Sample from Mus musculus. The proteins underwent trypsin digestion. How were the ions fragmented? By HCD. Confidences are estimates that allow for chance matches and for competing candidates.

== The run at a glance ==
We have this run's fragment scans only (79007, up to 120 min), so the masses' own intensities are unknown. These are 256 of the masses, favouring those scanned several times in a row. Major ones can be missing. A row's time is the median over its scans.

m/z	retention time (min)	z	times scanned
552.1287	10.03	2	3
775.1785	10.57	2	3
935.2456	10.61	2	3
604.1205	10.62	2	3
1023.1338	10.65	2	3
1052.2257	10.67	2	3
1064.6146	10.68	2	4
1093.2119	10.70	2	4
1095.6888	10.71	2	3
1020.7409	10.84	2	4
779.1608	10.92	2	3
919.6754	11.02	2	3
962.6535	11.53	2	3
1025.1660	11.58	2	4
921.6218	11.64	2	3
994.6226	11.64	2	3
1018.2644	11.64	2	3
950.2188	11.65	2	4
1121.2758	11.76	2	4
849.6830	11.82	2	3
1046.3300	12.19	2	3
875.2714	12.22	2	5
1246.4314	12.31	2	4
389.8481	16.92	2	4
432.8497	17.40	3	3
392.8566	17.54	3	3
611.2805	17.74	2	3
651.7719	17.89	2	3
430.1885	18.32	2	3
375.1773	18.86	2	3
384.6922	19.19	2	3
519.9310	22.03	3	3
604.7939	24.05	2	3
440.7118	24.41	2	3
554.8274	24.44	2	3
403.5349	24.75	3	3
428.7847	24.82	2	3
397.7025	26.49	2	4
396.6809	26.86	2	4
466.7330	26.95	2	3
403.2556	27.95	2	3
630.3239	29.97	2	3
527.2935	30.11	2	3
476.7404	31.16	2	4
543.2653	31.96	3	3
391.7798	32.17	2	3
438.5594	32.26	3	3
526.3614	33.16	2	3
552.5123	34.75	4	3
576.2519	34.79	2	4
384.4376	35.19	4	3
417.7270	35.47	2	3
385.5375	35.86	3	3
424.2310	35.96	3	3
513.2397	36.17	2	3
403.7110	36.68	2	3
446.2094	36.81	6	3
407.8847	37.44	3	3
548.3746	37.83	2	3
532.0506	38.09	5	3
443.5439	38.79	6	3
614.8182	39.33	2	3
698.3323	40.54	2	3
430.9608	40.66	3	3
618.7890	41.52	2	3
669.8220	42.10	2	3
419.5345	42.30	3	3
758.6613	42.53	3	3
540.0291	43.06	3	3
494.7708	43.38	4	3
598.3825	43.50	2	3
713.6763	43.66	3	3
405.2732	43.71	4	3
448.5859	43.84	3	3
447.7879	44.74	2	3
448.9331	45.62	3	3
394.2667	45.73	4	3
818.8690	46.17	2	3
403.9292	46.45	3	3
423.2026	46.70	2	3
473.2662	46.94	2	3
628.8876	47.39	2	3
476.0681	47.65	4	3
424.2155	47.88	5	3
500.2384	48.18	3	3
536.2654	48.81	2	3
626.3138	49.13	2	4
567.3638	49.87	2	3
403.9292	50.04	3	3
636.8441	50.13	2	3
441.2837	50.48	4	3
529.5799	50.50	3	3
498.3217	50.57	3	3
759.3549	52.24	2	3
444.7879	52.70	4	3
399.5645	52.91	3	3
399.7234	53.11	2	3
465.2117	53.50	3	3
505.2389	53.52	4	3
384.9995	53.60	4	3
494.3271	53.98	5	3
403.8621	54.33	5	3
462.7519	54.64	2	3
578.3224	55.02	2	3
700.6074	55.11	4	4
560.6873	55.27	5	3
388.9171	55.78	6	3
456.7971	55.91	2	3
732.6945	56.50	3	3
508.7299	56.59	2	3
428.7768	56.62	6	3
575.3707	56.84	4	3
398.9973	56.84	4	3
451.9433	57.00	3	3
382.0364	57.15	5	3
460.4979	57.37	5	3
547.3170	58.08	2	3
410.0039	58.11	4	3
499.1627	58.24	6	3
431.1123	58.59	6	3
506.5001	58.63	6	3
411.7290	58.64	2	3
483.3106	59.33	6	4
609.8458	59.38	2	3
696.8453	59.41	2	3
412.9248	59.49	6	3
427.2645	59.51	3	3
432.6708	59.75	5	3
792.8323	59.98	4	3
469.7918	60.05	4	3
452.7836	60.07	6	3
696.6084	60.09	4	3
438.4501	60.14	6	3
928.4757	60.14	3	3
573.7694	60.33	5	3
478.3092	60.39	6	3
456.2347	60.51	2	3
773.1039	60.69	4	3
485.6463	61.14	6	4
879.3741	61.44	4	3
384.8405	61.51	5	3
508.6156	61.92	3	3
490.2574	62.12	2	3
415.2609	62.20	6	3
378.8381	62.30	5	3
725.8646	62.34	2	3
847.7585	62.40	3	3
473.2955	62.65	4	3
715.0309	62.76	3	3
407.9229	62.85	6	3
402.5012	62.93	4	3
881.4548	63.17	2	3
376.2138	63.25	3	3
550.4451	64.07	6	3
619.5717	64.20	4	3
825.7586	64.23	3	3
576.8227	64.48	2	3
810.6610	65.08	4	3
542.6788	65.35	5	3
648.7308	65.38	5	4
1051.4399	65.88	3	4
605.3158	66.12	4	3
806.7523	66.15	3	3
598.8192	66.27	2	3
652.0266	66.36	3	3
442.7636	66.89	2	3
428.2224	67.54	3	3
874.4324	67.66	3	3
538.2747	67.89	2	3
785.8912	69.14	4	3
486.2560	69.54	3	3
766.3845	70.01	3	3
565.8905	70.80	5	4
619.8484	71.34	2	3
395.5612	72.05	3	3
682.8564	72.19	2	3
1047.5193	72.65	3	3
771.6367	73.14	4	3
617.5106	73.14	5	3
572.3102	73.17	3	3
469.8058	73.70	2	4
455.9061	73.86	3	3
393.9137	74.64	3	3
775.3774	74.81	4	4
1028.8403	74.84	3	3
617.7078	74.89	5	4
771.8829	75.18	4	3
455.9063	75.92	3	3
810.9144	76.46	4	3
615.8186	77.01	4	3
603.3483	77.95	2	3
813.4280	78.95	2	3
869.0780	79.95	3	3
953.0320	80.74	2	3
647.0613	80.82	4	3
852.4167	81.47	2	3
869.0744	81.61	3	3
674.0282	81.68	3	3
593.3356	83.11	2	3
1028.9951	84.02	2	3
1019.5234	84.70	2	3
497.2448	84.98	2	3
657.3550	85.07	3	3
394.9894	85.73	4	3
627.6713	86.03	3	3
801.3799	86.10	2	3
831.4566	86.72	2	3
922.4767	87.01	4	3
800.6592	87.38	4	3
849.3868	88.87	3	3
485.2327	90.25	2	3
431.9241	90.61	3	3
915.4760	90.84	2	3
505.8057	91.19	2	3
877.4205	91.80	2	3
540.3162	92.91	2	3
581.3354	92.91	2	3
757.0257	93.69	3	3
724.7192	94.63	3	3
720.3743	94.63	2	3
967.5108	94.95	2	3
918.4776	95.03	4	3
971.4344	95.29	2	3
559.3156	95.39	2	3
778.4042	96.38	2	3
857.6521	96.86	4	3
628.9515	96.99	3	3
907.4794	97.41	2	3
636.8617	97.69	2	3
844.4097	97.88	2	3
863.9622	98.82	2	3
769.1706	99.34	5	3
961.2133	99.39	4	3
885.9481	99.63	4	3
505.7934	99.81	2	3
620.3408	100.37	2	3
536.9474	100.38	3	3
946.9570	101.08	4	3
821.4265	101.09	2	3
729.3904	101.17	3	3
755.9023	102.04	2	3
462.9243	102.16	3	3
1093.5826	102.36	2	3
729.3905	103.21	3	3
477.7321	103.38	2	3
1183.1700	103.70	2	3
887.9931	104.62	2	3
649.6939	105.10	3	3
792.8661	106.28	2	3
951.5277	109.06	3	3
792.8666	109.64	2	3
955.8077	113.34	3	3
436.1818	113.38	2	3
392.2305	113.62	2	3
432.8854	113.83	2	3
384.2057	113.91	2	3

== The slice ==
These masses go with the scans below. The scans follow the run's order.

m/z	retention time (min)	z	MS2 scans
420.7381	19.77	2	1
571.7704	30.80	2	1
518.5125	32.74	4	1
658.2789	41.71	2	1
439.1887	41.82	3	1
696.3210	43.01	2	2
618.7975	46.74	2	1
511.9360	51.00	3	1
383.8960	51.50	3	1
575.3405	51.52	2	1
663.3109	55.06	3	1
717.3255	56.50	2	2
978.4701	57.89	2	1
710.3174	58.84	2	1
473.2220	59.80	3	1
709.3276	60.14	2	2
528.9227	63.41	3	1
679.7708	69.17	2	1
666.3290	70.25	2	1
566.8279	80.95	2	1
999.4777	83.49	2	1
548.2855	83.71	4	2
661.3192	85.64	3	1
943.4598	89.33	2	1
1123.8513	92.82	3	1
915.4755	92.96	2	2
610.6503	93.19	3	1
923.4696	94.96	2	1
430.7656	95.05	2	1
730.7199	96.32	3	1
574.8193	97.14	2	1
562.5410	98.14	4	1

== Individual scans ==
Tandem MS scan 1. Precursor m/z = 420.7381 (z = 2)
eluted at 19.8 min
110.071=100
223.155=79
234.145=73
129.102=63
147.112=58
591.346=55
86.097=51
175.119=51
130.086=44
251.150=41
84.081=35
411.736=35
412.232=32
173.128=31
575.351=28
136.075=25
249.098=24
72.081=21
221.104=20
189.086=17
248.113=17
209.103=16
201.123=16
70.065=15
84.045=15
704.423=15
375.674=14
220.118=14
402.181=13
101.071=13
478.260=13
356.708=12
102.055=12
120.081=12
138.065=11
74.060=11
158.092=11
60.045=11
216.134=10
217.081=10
Identified fragments: {"y(1)": 175.119, "y(5)": 575.351, "y(6)++": 356.708, "y(1)-NH3": 158.092, "b(2)-H2O": 248.113, "b(2)-NH3": 249.098, "a(1)": 101.071, "prec-H2O++": 411.736, "prec-NH3++": 412.232, "imm S": 60.045, "imm Q-NH3": 84.045, "imm L/I": 86.097, "imm H": 110.071}
Proposed peptide: QHSSILR
Estimated confidence: 90%
Other contenders: none found

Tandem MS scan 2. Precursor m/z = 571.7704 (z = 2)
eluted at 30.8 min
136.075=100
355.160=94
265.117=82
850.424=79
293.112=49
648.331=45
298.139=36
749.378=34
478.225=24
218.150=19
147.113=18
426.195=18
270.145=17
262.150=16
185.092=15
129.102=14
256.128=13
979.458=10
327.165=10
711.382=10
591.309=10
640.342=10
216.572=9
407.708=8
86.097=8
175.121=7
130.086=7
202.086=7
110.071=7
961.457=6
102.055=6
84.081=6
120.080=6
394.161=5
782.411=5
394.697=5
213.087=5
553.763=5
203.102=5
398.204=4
Identified fragments: {"y(1)": 175.121, "y(2)": 262.150, "y(4)": 478.225, "y(5)": 591.309, "y(6)": 648.331, "y(7)": 749.378, "y(8)": 850.424, "y(9)": 979.458, "b(2)": 293.112, "b(3)": 394.161, "y(9)-H2O": 961.457, "a(2)": 265.117, "internal-TT-H2O": 185.092, "internal-TT": 203.102, "imm L/I": 86.097, "imm E": 102.055, "imm Y": 136.075}
Proposed peptide: YETTGLSESR
Estimated confidence: 99%
Other contenders: none found

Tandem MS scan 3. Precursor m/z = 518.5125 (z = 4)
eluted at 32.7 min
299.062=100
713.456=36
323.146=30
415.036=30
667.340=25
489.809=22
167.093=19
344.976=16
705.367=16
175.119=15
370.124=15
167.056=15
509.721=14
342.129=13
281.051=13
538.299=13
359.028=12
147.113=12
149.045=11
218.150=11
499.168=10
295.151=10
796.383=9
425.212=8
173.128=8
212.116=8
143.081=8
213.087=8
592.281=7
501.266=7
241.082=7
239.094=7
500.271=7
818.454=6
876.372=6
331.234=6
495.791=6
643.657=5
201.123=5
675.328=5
Identified fragments: {"y(1)": 175.119, "y(11)++": 675.328, "y(16)+++": 643.657, "y(17)+++": 667.340, "b(2)": 143.081}
Proposed peptide: AASLLEHHASQLC[+57.0215]QHVNR
Estimated confidence: 60%
Other contenders: none found

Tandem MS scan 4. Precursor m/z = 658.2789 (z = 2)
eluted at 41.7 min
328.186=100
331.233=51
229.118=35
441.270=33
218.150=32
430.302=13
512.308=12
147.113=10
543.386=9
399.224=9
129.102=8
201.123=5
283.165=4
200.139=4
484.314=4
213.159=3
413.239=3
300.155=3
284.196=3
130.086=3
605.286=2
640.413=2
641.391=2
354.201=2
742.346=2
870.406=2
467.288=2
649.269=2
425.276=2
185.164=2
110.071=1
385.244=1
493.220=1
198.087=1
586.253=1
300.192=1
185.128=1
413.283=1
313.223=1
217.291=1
Identified fragments: {"y(1)": 147.113, "y(5)": 605.286, "y(6)": 742.346, "y(8)": 870.406, "y(9)++": 493.220, "y(11)++": 586.253, "y(1)-H2O": 129.102, "y(1)-NH3": 130.086, "b(3)-H2O": 198.087, "prec-H2O++": 649.269, "imm H": 110.071}
Proposed peptide: GSADDGAHSQNEK
Estimated confidence: 90%
Other contenders: none found

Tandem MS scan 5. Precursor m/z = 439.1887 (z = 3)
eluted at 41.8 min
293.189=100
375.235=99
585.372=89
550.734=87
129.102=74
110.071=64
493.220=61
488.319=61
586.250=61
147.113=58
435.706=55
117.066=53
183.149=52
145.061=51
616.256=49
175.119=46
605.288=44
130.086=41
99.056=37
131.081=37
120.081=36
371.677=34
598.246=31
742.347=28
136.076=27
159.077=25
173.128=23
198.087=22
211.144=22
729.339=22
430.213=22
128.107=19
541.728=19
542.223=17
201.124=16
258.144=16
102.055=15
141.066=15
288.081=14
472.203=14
The same neutral mass as scan 4, at another charge and at about the same time. Recurring here: scan 4's y(1), y(5), y(6), y(9)++ and y(11)++.
Identified fragments: {"y(1)": 147.113, "y(5)": 605.288, "y(6)": 742.347, "y(6)++": 371.677, "y(8)++": 435.706, "y(9)++": 493.220, "y(10)++": 550.734, "y(11)++": 586.250, "b(2)": 145.061, "y(1)-H2O": 129.102, "y(1)-NH3": 130.086, "y(2)-H2O": 258.144, "y(10)-H2O++": 541.728, "y(10)-NH3++": 542.223, "b(3)-H2O": 198.087, "a(2)": 117.066, "internal-SA-CO": 131.081, "internal-SA-H2O": 141.066, "internal-SA": 159.077, "internal-DDG": 288.081, "imm E": 102.055, "imm H": 110.071}
Proposed peptide: GSADDGAHSQNEK
Estimated confidence: 99%
Other contenders: none found

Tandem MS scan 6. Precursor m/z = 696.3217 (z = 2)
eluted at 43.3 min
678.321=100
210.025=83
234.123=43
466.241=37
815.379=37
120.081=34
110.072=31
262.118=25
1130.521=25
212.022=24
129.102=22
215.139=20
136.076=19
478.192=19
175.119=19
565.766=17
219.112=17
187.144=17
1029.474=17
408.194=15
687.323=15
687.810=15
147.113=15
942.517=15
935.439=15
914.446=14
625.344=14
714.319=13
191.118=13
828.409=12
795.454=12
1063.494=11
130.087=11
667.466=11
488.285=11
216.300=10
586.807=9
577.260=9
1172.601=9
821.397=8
Identified fragments: {"y(1)": 175.119, "y(4)": 466.241, "y(6)": 678.321, "y(7)": 815.379, "y(7)++": 408.194, "y(8)": 914.446, "y(9)": 1029.474, "y(10)": 1130.521, "y(10)++": 565.766, "b(2)": 262.118, "b(4)": 478.192, "b(5)": 577.260, "b(6)": 714.319, "a(2)": 234.123, "prec-NH3++": 687.810, "imm H": 110.072, "imm F": 120.081, "imm Y": 136.076}
Proposed peptide: NFTDVHPDYGAR
Estimated confidence: 99%
Other contenders: none found
Likely co-fragmented peptide: FATEFVAHGGVQK (2+, m/z 695.86): y(1) 147.113, b(2) 219.112, y(5) 488.285, y(6) 625.344, y(9) 942.517, y(11) 1172.601

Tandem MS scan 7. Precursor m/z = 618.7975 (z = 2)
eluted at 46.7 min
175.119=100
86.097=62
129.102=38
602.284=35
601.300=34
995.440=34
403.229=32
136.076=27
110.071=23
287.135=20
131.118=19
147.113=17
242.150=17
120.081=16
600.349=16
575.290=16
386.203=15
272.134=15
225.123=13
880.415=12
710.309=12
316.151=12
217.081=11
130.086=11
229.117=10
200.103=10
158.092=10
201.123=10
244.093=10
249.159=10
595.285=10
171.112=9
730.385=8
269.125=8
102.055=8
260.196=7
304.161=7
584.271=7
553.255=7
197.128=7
Identified fragments: {"y(1)": 175.119, "y(2)": 304.161, "y(4)": 595.285, "y(5)": 710.309, "y(7)": 880.415, "y(8)": 995.440, "b(2)": 242.150, "y(1)-NH3": 158.092, "y(2)-NH3": 287.135, "b(2)-NH3": 225.123, "internal-GL": 171.112, "internal-LD-CO": 201.123, "internal-LD": 229.117, "internal-QD": 244.093, "imm L/I": 86.097, "imm E": 102.055, "imm Y": 136.076}
Proposed peptide: LQDGLDQYER
Estimated confidence: 99%
Other contenders: none found

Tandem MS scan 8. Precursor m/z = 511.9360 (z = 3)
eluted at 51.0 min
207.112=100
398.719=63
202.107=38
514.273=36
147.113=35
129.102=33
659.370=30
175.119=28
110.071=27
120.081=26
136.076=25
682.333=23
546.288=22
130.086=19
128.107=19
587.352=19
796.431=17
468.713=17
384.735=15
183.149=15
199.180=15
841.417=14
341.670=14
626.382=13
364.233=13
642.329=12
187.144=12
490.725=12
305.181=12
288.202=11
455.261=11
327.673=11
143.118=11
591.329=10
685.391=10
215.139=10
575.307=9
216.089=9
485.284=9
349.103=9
Identified fragments: no assignments
Proposed peptide: no peptide assigned

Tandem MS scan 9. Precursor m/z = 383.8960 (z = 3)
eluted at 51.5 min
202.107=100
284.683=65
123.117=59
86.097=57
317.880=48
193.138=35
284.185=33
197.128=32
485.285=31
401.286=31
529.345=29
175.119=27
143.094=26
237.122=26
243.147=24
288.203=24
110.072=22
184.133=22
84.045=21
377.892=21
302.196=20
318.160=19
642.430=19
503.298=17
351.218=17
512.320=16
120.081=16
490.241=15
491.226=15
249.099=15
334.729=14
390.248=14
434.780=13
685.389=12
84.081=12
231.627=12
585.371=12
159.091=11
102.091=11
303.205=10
Identified fragments: {"y(1)": 175.119, "y(2)": 288.203, "y(3)": 401.286, "y(4)": 529.345, "y(5)": 642.430, "y(6)++": 390.248, "y(4)-NH3": 512.320, "b(4)-H2O": 490.241, "b(4)-NH3": 491.226, "prec-H2O+++": 377.892, "imm E-H2O": 84.045, "imm L/I": 86.097, "imm H": 110.072}
Proposed peptide: QLEHLQLLR
Estimated confidence: 99%
Other contenders: none found

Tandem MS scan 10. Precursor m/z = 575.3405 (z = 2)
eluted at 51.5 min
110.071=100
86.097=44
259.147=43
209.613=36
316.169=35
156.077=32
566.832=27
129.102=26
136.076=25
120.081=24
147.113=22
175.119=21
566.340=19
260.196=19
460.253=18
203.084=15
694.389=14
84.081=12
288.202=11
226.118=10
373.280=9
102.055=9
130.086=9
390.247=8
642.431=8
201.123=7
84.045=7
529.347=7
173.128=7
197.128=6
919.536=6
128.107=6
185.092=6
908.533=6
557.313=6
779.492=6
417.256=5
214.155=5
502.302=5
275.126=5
Same neutral mass as scan 9, at another charge and at about the same time. Recurring here: that scan's y(1), y(2), y(4), y(5) and y(6)++.
Identified fragments: {"y(1)": 175.119, "y(2)": 288.202, "y(4)": 529.347, "y(5)": 642.431, "y(6)": 779.492, "y(6)++": 390.247, "y(7)": 908.533, "y(8)-H2O++": 502.302, "a(2)": 214.155, "prec-H2O++": 566.340, "prec-NH3++": 566.832, "imm E-H2O": 84.045, "imm L/I": 86.097, "imm E": 102.055, "imm H": 110.071}
Proposed peptide: QLEHLQLLR
Estimated confidence: 99%
Other contenders: none found

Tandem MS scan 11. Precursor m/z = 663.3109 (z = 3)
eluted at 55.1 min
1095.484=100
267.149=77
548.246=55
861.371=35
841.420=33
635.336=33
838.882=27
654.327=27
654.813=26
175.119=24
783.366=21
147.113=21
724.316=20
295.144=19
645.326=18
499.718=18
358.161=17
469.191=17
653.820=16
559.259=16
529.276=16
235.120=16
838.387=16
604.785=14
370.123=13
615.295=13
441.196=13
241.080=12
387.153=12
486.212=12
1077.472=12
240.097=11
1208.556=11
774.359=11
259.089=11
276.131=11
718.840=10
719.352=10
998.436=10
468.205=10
Identified fragments: {"y(1)": 147.113, "y(5)": 724.316, "y(6)": 861.371, "y(7)": 998.436, "y(7)++": 499.718, "y(8)": 1095.484, "y(8)++": 548.246, "y(9)": 1208.556, "y(9)++": 604.785, "y(10)++": 654.327, "y(11)++": 718.840, "y(12)++": 783.366, "b(2)": 295.144, "y(8)-H2O": 1077.472, "y(10)-H2O++": 645.326, "y(12)-H2O++": 774.359, "y(13)-H2O++": 838.387, "y(13)-NH3++": 838.882, "a(2)": 267.149, "internal-PH": 235.120, "internal-EEV": 358.161, "internal-QEE": 387.153}
Proposed peptide: FFQEEVIPHHTEW[+31.9898]EK
Estimated confidence: 85%
Other contenders: none found

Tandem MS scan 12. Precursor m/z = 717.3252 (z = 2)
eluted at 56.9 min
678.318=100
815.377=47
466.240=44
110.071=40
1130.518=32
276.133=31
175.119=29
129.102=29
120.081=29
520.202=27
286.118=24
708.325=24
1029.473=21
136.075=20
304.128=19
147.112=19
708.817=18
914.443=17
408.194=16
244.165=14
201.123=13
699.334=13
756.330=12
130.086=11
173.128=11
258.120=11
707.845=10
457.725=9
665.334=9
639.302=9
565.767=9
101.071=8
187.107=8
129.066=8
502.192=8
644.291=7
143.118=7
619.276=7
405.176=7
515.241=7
Against scan 6, this peptide measures about 42.01 Da heavier. Shared peaks include scan 6's y(4), y(6), y(7), y(7)++, y(8), y(9), y(10) and y(10)++. Moved by the same mass: scan 6's b(2) to 304.128, b(4) to 520.202, b(5) to 619.276, b(6) to 756.330.
Identified fragments: {"y(1)": 175.119, "y(4)": 466.240, "y(6)": 678.318, "y(7)": 815.377, "y(7)++": 408.194, "y(8)": 914.443, "y(8)++": 457.725, "y(9)": 1029.473, "y(9)++": 515.241, "y(10)": 1130.518, "y(10)++": 565.767, "y(11)++": 639.302, "b(2)": 304.128, "b(3)": 405.176, "b(4)": 520.202, "b(5)": 619.276, "b(6)": 756.330, "b(2)-H2O": 286.118, "b(4)-H2O": 502.192, "a(1)": 129.066, "a(2)": 276.133, "prec-H2O++": 708.325, "prec-NH3++": 708.817, "imm H": 110.071, "imm F": 120.081, "imm Y": 136.075}
Proposed peptide: [+42.0106]-NFTDVHPDYGAR
Estimated confidence: 85%
Other contenders: none found

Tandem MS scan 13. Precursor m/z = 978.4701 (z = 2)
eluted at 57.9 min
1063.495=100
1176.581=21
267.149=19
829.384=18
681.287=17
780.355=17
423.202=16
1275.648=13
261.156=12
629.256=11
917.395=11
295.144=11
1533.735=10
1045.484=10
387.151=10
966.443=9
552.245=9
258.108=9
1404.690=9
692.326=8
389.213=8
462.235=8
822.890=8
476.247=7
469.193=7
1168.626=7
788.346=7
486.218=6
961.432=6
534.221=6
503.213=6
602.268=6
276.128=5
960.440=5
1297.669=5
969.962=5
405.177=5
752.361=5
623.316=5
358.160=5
Compared with scan 11, the neutral mass is about 31.99 Da lighter. Shared peaks include that scan's b(2). Shifted by that mass: that scan's y(5) to 692.326, y(6) to 829.384, y(7) to 966.443, y(8) to 1063.495, y(9) to 1176.581.
Identified fragments: {"y(3)": 462.235, "y(5)": 692.326, "y(6)": 829.384, "y(7)": 966.443, "y(8)": 1063.495, "y(9)": 1176.581, "y(10)": 1275.648, "y(11)": 1404.690, "y(12)": 1533.735, "b(2)": 295.144, "b(3)": 423.202, "b(4)": 552.245, "b(5)": 681.287, "b(6)": 780.355, "y(8)-H2O": 1045.484, "y(13)-NH3++": 822.890, "a(2)": 267.149, "a(6)": 752.361, "prec-NH3++": 969.962, "internal-QE": 258.108, "internal-EEV": 358.160, "internal-QEE": 387.151, "internal-FQE": 405.177, "internal-QEEV": 486.218, "internal-FQEE": 534.221, "internal-PHHTE": 602.268, "internal-PHHTEW": 788.346}
Proposed peptide: FFQEEVIPHHTEWEK
Estimated confidence: 99%
Other contenders: none found

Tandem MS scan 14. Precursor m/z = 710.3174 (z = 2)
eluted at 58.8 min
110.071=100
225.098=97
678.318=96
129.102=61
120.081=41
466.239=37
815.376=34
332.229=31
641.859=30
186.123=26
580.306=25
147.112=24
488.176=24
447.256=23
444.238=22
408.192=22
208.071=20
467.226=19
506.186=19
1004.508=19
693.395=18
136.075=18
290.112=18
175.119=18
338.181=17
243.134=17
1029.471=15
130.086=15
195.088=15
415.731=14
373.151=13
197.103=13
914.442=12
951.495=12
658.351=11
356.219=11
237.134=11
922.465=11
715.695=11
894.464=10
Relative to scan 6, this peptide measures about 27.99 Da heavier. The peaks in common include that scan's y(1), y(4), y(6), y(7), y(7)++, y(8) and y(9). Moved by the same mass: scan 6's b(2) to 290.112, b(4) to 506.186.
Identified fragments: {"y(1)": 175.119, "y(4)": 466.239, "y(6)": 678.318, "y(7)": 815.376, "y(7)++": 408.192, "y(8)": 914.442, "y(9)": 1029.471, "b(2)": 290.112, "b(4)": 506.186, "b(3)-H2O": 373.151, "b(4)-H2O": 488.176, "internal-VH": 237.134, "imm H": 110.071, "imm F": 120.081, "imm Y": 136.075}
Proposed peptide: [+27.9949]-NFTDVHPDYGAR
Estimated confidence: 90%
Other contenders: none found

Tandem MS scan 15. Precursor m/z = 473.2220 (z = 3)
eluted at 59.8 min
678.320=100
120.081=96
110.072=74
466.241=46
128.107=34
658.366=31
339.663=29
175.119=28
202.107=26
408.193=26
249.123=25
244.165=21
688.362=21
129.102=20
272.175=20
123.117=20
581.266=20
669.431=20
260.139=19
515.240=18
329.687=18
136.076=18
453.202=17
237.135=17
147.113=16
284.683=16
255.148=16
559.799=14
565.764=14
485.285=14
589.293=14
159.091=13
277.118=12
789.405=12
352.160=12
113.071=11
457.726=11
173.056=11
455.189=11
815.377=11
Against scan 6, this peptide measures about 26.02 Da heavier. The peaks in common include scan 6's y(1), y(4), y(6), y(7), y(7)++ and y(10)++.
Identified fragments: {"y(1)": 175.119, "y(4)": 466.241, "y(5)": 581.266, "y(6)": 678.320, "y(6)++": 339.663, "y(7)": 815.377, "y(7)++": 408.193, "y(8)++": 457.726, "y(9)++": 515.240, "y(10)++": 565.764, "a(1)": 113.071, "a(2)": 260.139, "internal-VH": 237.135, "internal-FT": 249.123, "internal-DVH": 352.160, "imm H": 110.072, "imm F": 120.081, "imm Y": 136.076}
Proposed peptide: [+26.0157]-NFTDVHPDYGAR
Estimated confidence: 85%
Other contenders: none found

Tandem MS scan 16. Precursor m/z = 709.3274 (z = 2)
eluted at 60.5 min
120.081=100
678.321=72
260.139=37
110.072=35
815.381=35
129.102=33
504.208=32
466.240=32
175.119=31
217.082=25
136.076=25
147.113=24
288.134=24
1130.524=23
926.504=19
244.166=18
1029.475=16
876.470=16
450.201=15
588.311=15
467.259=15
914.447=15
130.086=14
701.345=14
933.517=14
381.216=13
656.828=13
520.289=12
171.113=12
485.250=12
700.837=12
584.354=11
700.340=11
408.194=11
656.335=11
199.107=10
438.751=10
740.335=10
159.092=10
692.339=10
Same neutral mass as scan 15, at another charge. Recurring here: that scan's y(1), y(4), y(6), y(7) and y(7)++.
Identified fragments: {"y(1)": 175.119, "y(4)": 466.240, "y(6)": 678.321, "y(7)": 815.381, "y(7)++": 408.194, "y(8)": 914.447, "y(9)": 1029.475, "y(10)": 1130.524, "b(2)": 288.134, "b(4)": 504.208, "b(6)": 740.335, "a(2)": 260.139, "internal-TD": 217.082, "imm H": 110.072, "imm F": 120.081, "imm Y": 136.076}
Proposed peptide: [+26.0157]-NFTDVHPDYGAR
Estimated confidence: 80%
Other contenders: none found

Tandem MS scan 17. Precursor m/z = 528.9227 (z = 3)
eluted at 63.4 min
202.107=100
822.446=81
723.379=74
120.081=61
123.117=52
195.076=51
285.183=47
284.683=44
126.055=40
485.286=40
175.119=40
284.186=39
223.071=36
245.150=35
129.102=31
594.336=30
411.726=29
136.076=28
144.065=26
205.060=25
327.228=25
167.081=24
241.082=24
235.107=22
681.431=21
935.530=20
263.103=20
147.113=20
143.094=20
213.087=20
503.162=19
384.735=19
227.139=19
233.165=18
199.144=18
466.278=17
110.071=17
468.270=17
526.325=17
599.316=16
Identified fragments: {"y(1)": 175.119, "y(3)": 466.278, "y(4)": 594.336, "y(5)": 723.379, "y(6)": 822.446, "y(6)++": 411.726, "y(7)": 935.530, "y(7)++": 468.270, "y(9)++": 599.316, "b(4)": 503.162, "b(2)-H2O": 241.082, "a(1)": 144.065, "imm F": 120.081, "imm Y": 136.076}
Proposed peptide: [+42.0106]-ESEDFIVEQYKR
Estimated confidence: 85%
Other contenders: none found

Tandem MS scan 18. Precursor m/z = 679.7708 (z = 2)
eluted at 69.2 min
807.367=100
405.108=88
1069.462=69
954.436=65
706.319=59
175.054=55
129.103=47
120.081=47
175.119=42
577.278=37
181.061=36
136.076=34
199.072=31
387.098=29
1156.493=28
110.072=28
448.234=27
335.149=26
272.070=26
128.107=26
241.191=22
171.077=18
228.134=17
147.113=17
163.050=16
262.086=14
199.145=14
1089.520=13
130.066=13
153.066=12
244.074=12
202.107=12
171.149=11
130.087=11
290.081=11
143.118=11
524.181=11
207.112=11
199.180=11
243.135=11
Identified fragments: {"y(1)": 175.119, "y(2)": 335.149, "y(3)": 448.234, "y(4)": 577.278, "y(5)": 706.319, "y(6)": 807.367, "y(7)": 954.436, "y(8)": 1069.462, "y(9)": 1156.493, "b(2)": 290.081, "b(3)": 405.108, "b(2)-H2O": 272.070, "b(3)-H2O": 387.098, "a(1)": 175.054, "a(2)": 262.086, "internal-EI": 243.135, "imm F": 120.081}
Proposed peptide: [+42.0106]-C[+57.0215]SDFTEEIC[+57.0215]R
Estimated confidence: 90%
Other contenders: none found

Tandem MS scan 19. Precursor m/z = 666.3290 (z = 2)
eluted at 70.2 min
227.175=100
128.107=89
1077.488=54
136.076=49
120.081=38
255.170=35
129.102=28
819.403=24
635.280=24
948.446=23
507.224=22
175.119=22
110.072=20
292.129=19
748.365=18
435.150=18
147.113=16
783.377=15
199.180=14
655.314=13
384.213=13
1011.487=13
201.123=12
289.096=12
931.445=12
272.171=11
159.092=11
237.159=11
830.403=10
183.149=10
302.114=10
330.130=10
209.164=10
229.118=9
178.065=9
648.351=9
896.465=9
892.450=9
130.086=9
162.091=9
Identified fragments: {"y(1)": 147.113, "y(4)": 507.224, "y(5)": 635.280, "y(6)": 748.365, "y(7)": 819.403, "y(8)": 948.446, "y(9)": 1077.488, "b(2)": 255.170, "b(3)": 384.213, "y(1)-H2O": 129.102, "y(1)-NH3": 130.086, "b(2)-H2O": 237.159, "a(1)": 128.107, "a(2)": 227.175, "internal-VE-CO": 201.123, "internal-VE": 229.118, "internal-QC[+57.0215]": 289.096, "internal-EEA": 330.130}
Proposed peptide: [+42.0106]-LVEEAIQC[+57.0215]AEK
Estimated confidence: 60%
Other contenders: none found

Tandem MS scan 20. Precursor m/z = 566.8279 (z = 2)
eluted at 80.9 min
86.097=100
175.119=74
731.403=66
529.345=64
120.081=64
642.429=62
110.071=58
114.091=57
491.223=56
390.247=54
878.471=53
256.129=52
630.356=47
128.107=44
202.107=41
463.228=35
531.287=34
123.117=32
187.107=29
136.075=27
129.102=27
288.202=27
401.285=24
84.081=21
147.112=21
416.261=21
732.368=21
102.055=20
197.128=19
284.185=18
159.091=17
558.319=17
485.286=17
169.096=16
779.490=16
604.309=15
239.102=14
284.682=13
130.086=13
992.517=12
Relative to scan 9, the neutral mass is about 17.02 Da lighter. The peaks in common include scan 9's y(1), y(2), y(3), y(4), y(5) and y(6)++.
Identified fragments: {"y(1)": 175.119, "y(2)": 288.202, "y(3)": 401.285, "y(4)": 529.345, "y(5)": 642.429, "y(6)": 779.490, "y(6)++": 390.247, "b(4)": 491.223, "b(5)": 604.309, "b(6)": 732.368, "a(2)": 197.128, "a(4)": 463.228, "prec-NH3++": 558.319, "imm L/I": 86.097, "imm E": 102.055, "imm H": 110.071}
Proposed peptide: [-17.0265]-QLEHLQLLR
Estimated confidence: 99%
Other contenders: none found

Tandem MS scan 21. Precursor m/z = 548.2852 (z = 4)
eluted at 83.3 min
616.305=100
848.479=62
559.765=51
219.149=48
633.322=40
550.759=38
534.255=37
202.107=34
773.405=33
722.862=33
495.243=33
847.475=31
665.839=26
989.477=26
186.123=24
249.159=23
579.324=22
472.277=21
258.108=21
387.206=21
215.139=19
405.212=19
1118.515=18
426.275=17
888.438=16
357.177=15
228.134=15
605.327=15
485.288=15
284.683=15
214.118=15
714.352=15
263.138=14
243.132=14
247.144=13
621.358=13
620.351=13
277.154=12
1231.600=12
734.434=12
Identified fragments: {"y(4)": 579.324, "y(6)": 773.405, "y(6)++": 387.206, "y(7)": 888.438, "y(8)": 989.477, "y(8)++": 495.243, "y(9)": 1118.515, "y(9)++": 559.765, "y(10)": 1231.600, "y(10)++": 616.305, "y(11)++": 665.839, "y(12)++": 722.862, "b(2)": 277.154, "b(3)": 405.212, "b(4)": 534.255, "b(5)": 633.322, "y(9)-H2O++": 550.759, "y(12)-NH3++": 714.352, "a(2)": 249.159, "a(5)": 605.327, "internal-NV-CO": 186.123, "internal-NV": 214.118, "internal-LE-CO": 215.139, "internal-IN": 228.134, "internal-LE": 243.132, "internal-QE": 258.108, "internal-QEV": 357.177}
Proposed peptide: YLQEVINVLETDGHFREK
Estimated confidence: 99%
Other contenders: none found

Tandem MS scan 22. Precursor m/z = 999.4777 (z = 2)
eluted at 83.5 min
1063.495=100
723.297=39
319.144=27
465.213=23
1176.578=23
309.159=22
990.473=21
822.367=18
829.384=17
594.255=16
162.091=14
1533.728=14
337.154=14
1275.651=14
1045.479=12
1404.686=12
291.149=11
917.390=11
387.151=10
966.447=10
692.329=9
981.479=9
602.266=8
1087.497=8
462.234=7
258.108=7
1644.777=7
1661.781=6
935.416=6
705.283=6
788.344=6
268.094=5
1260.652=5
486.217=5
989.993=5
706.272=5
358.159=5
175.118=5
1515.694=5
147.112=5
Compared with scan 13, this peptide measures about 42.02 Da heavier. Recurring here: scan 13's y(5), y(6), y(7), y(8), y(9), y(10), y(11) and y(12). Shifted by that mass: scan 13's b(2) to 337.154, b(3) to 465.213, b(4) to 594.255, b(5) to 723.297, b(6) to 822.367.
Identified fragments: {"y(1)": 147.112, "y(3)": 462.234, "y(5)": 692.329, "y(6)": 829.384, "y(7)": 966.447, "y(8)": 1063.495, "y(9)": 1176.578, "y(10)": 1275.651, "y(11)": 1404.686, "y(12)": 1533.728, "y(13)": 1661.781, "b(2)": 337.154, "b(3)": 465.213, "b(4)": 594.255, "b(5)": 723.297, "b(6)": 822.367, "y(8)-H2O": 1045.479, "y(13)-NH3": 1644.777, "b(2)-H2O": 319.144, "b(5)-H2O": 705.283, "b(5)-NH3": 706.272, "a(1)": 162.091, "a(2)": 309.159, "prec-H2O++": 990.473, "internal-QE": 258.108, "internal-EEV": 358.159, "internal-QEE": 387.151, "internal-QEEV": 486.217, "internal-PHHTE": 602.266, "internal-PHHTEW": 788.344}
Proposed peptide: [+42.0106]-FFQEEVIPHHTEWEK
Estimated confidence: 85%
Other contenders: none found

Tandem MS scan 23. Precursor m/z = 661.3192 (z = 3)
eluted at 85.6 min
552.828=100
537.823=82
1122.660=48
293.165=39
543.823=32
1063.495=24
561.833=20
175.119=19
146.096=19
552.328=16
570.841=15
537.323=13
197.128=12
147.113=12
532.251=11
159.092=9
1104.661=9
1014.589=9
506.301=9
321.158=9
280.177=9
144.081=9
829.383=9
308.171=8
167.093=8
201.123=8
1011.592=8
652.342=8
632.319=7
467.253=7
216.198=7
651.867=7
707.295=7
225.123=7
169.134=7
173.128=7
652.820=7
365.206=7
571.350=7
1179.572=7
Identified fragments: {"y(1)": 147.113, "y(6)": 829.383, "y(8)": 1063.495, "y(8)++": 532.251, "b(2)": 321.158, "a(1)": 146.096, "a(2)": 293.165, "imm W": 159.092}
Proposed peptide: [+26.0157]-FFQEEVIPHHTEWEK
Estimated confidence: 35%
Other contenders: none found

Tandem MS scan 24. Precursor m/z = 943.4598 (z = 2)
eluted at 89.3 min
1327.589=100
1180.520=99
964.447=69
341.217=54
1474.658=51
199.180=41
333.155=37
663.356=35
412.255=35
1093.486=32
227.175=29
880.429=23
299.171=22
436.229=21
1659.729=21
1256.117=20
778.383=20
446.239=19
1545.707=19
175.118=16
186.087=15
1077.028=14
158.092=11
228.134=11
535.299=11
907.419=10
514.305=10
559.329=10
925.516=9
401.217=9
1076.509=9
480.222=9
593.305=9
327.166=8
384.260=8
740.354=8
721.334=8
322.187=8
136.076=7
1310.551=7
Identified fragments: {"y(1)": 175.118, "y(2)": 322.187, "y(3)": 436.229, "y(4)": 535.299, "y(5)": 663.356, "y(6)": 778.383, "y(7)": 907.419, "y(8)": 964.447, "y(9)": 1093.486, "y(10)": 1180.520, "y(11)": 1327.589, "y(12)": 1474.658, "y(13)": 1545.707, "y(14)": 1659.729, "b(2)": 227.175, "b(3)": 341.217, "b(4)": 412.255, "y(1)-NH3": 158.092, "y(11)-NH3": 1310.551, "a(2)": 199.180, "a(4)": 384.260, "internal-NA": 186.087, "internal-IN": 228.134, "internal-INA": 299.171, "internal-NAF": 333.155, "internal-INAF": 446.239, "internal-NAFF": 480.222}
Proposed peptide: IINAFFSEGEDQVNFR
Estimated confidence: 99%
Other contenders: none found

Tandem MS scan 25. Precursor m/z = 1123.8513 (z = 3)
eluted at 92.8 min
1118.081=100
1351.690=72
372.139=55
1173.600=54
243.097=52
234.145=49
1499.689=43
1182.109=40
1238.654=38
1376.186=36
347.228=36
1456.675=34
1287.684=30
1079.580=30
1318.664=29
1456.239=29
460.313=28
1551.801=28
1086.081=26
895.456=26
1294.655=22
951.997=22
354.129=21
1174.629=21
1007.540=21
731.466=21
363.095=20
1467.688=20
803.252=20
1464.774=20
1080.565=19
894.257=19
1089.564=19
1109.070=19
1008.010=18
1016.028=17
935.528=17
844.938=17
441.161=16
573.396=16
Identified fragments: {"y(2)": 234.145, "y(3)": 347.228, "y(4)": 460.313, "y(5)": 573.396, "y(7)": 731.466, "y(9)": 935.528, "y(11)": 1079.580, "y(14)": 1294.655, "y(15)": 1351.690, "y(16)": 1464.774, "y(17)": 1551.801, "y(18)++": 844.938, "y(19)++": 895.456, "y(20)++": 951.997, "y(21)++": 1016.028, "y(22)++": 1089.564, "y(23)++": 1118.081, "y(24)++": 1182.109, "y(25)++": 1238.654, "y(26)++": 1318.664, "y(27)++": 1376.186, "y(29)++": 1499.689, "b(2)": 243.097, "b(3)": 372.139, "b(7)": 894.257, "y(15)-CH4SO": 1287.684, "y(22)-H2O++": 1080.565, "y(23)-CH4SO++": 1086.081, "y(23)-H2O++": 1109.070, "y(24)-NH3++": 1173.600, "b(3)-H2O": 354.129, "b(4)-H2O": 441.161, "internal-SC[+57.0215]D": 363.095}
Proposed peptide: [+42.0106]-EAESC[+57.0215]DC[+57.0215]LQGFQLTHSLGGGTGSGM[+15.9949]GTLLISK
Estimated confidence: 85%
Other contenders: none found

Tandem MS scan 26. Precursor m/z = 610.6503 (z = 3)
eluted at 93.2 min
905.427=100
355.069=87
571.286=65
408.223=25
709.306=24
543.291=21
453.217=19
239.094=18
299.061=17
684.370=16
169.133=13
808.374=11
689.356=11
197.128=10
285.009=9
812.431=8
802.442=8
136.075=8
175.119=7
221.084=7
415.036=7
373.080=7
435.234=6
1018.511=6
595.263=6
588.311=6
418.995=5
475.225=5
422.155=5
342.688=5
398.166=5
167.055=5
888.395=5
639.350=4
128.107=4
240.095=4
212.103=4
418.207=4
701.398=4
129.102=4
Identified fragments: {"y(1)": 175.119, "y(3)": 435.234, "y(4)": 595.263, "y(5)": 709.306, "y(6)": 808.374, "y(7)": 905.427, "y(7)++": 453.217, "y(8)": 1018.511, "b(2)": 197.128, "b(4)": 408.223, "b(5)": 571.286, "b(6)": 684.370, "b(7)": 812.431, "y(3)-NH3": 418.207, "y(7)-NH3": 888.395, "a(2)": 169.133, "a(5)": 543.291, "internal-PN": 212.103, "imm Y": 136.075}
Proposed peptide: [+26.0157]-LGPNYLQIPVNC[+57.0215]PYR
Estimated confidence: 90%
Other contenders: none found

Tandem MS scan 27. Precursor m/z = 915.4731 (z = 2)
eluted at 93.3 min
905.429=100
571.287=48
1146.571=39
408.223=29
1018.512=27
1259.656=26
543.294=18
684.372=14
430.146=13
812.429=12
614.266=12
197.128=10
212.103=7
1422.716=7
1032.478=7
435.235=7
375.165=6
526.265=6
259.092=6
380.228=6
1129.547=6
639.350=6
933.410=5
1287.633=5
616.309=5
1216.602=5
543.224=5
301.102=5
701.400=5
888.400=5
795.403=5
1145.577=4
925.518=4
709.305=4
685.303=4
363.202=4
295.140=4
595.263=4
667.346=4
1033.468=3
The same neutral mass as scan 26, in a different charge state and at about the same time. The peaks in common include that scan's b(5), b(6), b(7), y(3), y(4), y(5), y(7) and y(8).
Identified fragments: {"y(3)": 435.235, "y(4)": 595.263, "y(5)": 709.305, "y(7)": 905.429, "y(8)": 1018.512, "y(9)": 1146.571, "y(10)": 1259.656, "y(11)": 1422.716, "b(2)": 197.128, "b(4)": 408.223, "b(5)": 571.287, "b(6)": 684.372, "b(7)": 812.429, "b(8)": 925.518, "y(7)-NH3": 888.400, "y(9)-NH3": 1129.547, "b(6)-NH3": 667.346, "b(7)-NH3": 795.403, "a(4)": 380.228, "a(5)": 543.294, "internal-PN": 212.103, "internal-PNY": 375.165, "internal-PNYLQ": 616.309}
Proposed peptide: [+26.0157]-LGPNYLQIPVNC[+57.0215]PYR
Estimated confidence: 90%
Other contenders: none found

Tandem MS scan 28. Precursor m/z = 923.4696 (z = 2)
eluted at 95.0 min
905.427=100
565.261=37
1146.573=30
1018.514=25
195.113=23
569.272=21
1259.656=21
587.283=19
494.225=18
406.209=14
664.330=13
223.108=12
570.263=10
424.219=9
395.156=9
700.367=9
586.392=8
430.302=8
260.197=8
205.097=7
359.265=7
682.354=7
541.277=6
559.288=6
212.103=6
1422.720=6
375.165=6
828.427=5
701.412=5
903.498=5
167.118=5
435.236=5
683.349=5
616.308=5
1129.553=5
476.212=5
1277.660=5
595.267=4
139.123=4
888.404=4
Identified fragments: {"y(3)": 435.236, "y(4)": 595.267, "y(7)": 905.427, "y(8)": 1018.514, "y(9)": 1146.573, "y(10)": 1259.656, "y(11)": 1422.720, "b(4)": 424.219, "b(5)": 587.283, "b(6)": 700.367, "b(7)": 828.427, "y(7)-NH3": 888.404, "y(9)-NH3": 1129.553, "b(2)-H2O": 195.113, "b(4)-H2O": 406.209, "b(5)-H2O": 569.272, "b(6)-H2O": 682.354, "a(5)": 559.288, "internal-PN": 212.103, "internal-PNY": 375.165, "internal-PNYLQ": 616.308}
Proposed peptide: [+42.0106]-LGPNYLQIPVNC[+57.0215]PYR
Estimated confidence: 35%
Other contenders: none found

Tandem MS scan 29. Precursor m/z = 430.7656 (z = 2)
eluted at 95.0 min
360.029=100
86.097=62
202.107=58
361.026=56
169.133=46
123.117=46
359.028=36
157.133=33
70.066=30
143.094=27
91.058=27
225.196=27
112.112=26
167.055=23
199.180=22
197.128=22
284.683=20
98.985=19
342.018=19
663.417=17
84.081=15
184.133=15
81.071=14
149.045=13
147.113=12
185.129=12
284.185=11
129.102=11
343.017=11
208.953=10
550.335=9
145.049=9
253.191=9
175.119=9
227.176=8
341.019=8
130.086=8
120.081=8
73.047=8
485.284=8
Identified fragments: no assignments
Proposed peptide: unassigned

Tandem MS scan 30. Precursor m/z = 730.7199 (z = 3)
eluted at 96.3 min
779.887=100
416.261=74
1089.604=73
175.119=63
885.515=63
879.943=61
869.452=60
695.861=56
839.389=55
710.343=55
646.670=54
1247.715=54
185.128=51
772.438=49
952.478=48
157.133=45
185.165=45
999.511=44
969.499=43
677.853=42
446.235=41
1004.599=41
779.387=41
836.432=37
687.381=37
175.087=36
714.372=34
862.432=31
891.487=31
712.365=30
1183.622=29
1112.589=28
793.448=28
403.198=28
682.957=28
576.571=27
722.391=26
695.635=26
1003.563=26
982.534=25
Identified fragments: {"y(1)": 175.119, "y(6)": 722.391, "y(7)": 869.452, "y(8)": 982.534, "b(18)-H2O++": 999.511}
Proposed peptide: APQLGPHELQHIFSFLEAR
Estimated confidence: 90%
Other contenders: none found

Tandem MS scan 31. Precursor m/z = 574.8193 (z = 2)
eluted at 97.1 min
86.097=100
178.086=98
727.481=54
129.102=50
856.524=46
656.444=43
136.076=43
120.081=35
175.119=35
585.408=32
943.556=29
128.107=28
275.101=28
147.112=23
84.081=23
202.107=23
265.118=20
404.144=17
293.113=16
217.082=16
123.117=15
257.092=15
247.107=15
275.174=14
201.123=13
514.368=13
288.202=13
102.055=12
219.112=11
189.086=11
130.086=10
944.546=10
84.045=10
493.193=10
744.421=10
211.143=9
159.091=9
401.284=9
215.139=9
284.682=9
Identified fragments: {"y(1)": 175.119, "y(2)": 288.202, "y(3)": 401.284, "y(4)": 514.368, "y(5)": 585.408, "y(6)": 656.444, "y(7)": 727.481, "y(8)": 856.524, "y(9)": 943.556, "b(2)": 293.113, "b(4)": 493.193, "b(2)-H2O": 275.101, "b(3)-H2O": 404.144, "a(1)": 178.086, "a(2)": 265.118, "internal-SE-CO": 189.086, "internal-SE": 217.082, "imm E-H2O": 84.045, "imm L/I": 86.097, "imm E": 102.055, "imm Y": 136.076}
Proposed peptide: [+42.0106]-YSEAAALLIR
Estimated confidence: 85%
Other contenders: none found

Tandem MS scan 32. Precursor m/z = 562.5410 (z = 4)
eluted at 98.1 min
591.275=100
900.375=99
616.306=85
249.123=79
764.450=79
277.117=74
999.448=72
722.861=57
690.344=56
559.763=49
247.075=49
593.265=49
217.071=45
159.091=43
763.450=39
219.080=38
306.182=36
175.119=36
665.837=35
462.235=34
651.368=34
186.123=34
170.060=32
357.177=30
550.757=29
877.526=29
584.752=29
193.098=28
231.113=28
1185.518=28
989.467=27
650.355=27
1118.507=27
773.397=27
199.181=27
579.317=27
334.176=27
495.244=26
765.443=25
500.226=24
Compared with scan 21, the neutral mass is about 57.02 Da heavier. Recurring here: scan 21's y(6), y(8), y(8)++, y(9), y(9)++, y(10)++, y(11)++ and y(12)++. Shifted by that mass: scan 21's b(2) to 334.176, b(3) to 462.235, b(4) to 591.275, b(5) to 690.344.
Identified fragments: {"y(4)": 579.317, "y(6)": 773.397, "y(8)": 989.467, "y(8)++": 495.244, "y(9)": 1118.507, "y(9)++": 559.763, "y(10)++": 616.306, "y(11)++": 665.837, "y(12)++": 722.861, "b(2)": 334.176, "b(3)": 462.235, "b(4)": 591.275, "b(5)": 690.344, "y(9)-H2O++": 550.757, "a(1)": 193.098, "a(2)": 306.182, "internal-QEV": 357.177}
Proposed peptide: [+57.0215]-YLQEVINVLETDGHFREK
Estimated confidence: 70%
Other contenders: none found

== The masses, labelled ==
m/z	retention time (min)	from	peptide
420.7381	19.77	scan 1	QHSSILR
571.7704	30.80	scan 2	YETTGLSESR
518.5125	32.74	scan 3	AASLLEHHASQLC[+57.0215]QHVNR (uncertain)
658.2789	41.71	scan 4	GSADDGAHSQNEK
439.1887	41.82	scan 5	GSADDGAHSQNEK
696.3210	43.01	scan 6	NFTDVHPDYGAR
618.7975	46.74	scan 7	LQDGLDQYER
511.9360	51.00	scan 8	no label
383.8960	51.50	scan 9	QLEHLQLLR
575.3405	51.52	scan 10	QLEHLQLLR
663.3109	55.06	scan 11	FFQEEVIPHHTEW[+31.9898]EK
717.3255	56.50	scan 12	[+42.0106]-NFTDVHPDYGAR
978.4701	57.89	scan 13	FFQEEVIPHHTEWEK
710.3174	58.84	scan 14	[+27.9949]-NFTDVHPDYGAR
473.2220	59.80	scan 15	[+26.0157]-NFTDVHPDYGAR
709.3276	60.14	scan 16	[+26.0157]-NFTDVHPDYGAR (uncertain)
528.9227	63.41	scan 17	[+42.0106]-ESEDFIVEQYKR
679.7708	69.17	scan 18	[+42.0106]-C[+57.0215]SDFTEEIC[+57.0215]R
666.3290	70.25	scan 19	[+42.0106]-LVEEAIQC[+57.0215]AEK (uncertain)
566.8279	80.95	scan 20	[-17.0265]-QLEHLQLLR
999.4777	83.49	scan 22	[+42.0106]-FFQEEVIPHHTEWEK
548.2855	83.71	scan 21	YLQEVINVLETDGHFREK
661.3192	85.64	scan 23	[+26.0157]-FFQEEVIPHHTEWEK (only a guess)
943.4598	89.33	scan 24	IINAFFSEGEDQVNFR
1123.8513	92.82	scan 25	[+42.0106]-EAESC[+57.0215]DC[+57.0215]LQGFQLTHSLGGGTGSGM[+15.9949]GTLLISK
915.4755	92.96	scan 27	[+26.0157]-LGPNYLQIPVNC[+57.0215]PYR
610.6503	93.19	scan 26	[+26.0157]-LGPNYLQIPVNC[+57.0215]PYR
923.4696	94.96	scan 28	[+42.0106]-LGPNYLQIPVNC[+57.0215]PYR (only a guess)
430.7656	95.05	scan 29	no label
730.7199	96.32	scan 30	APQLGPHELQHIFSFLEAR
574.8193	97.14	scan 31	[+42.0106]-YSEAAALLIR
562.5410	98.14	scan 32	[+57.0215]-YLQEVINVLETDGHFREK (uncertain)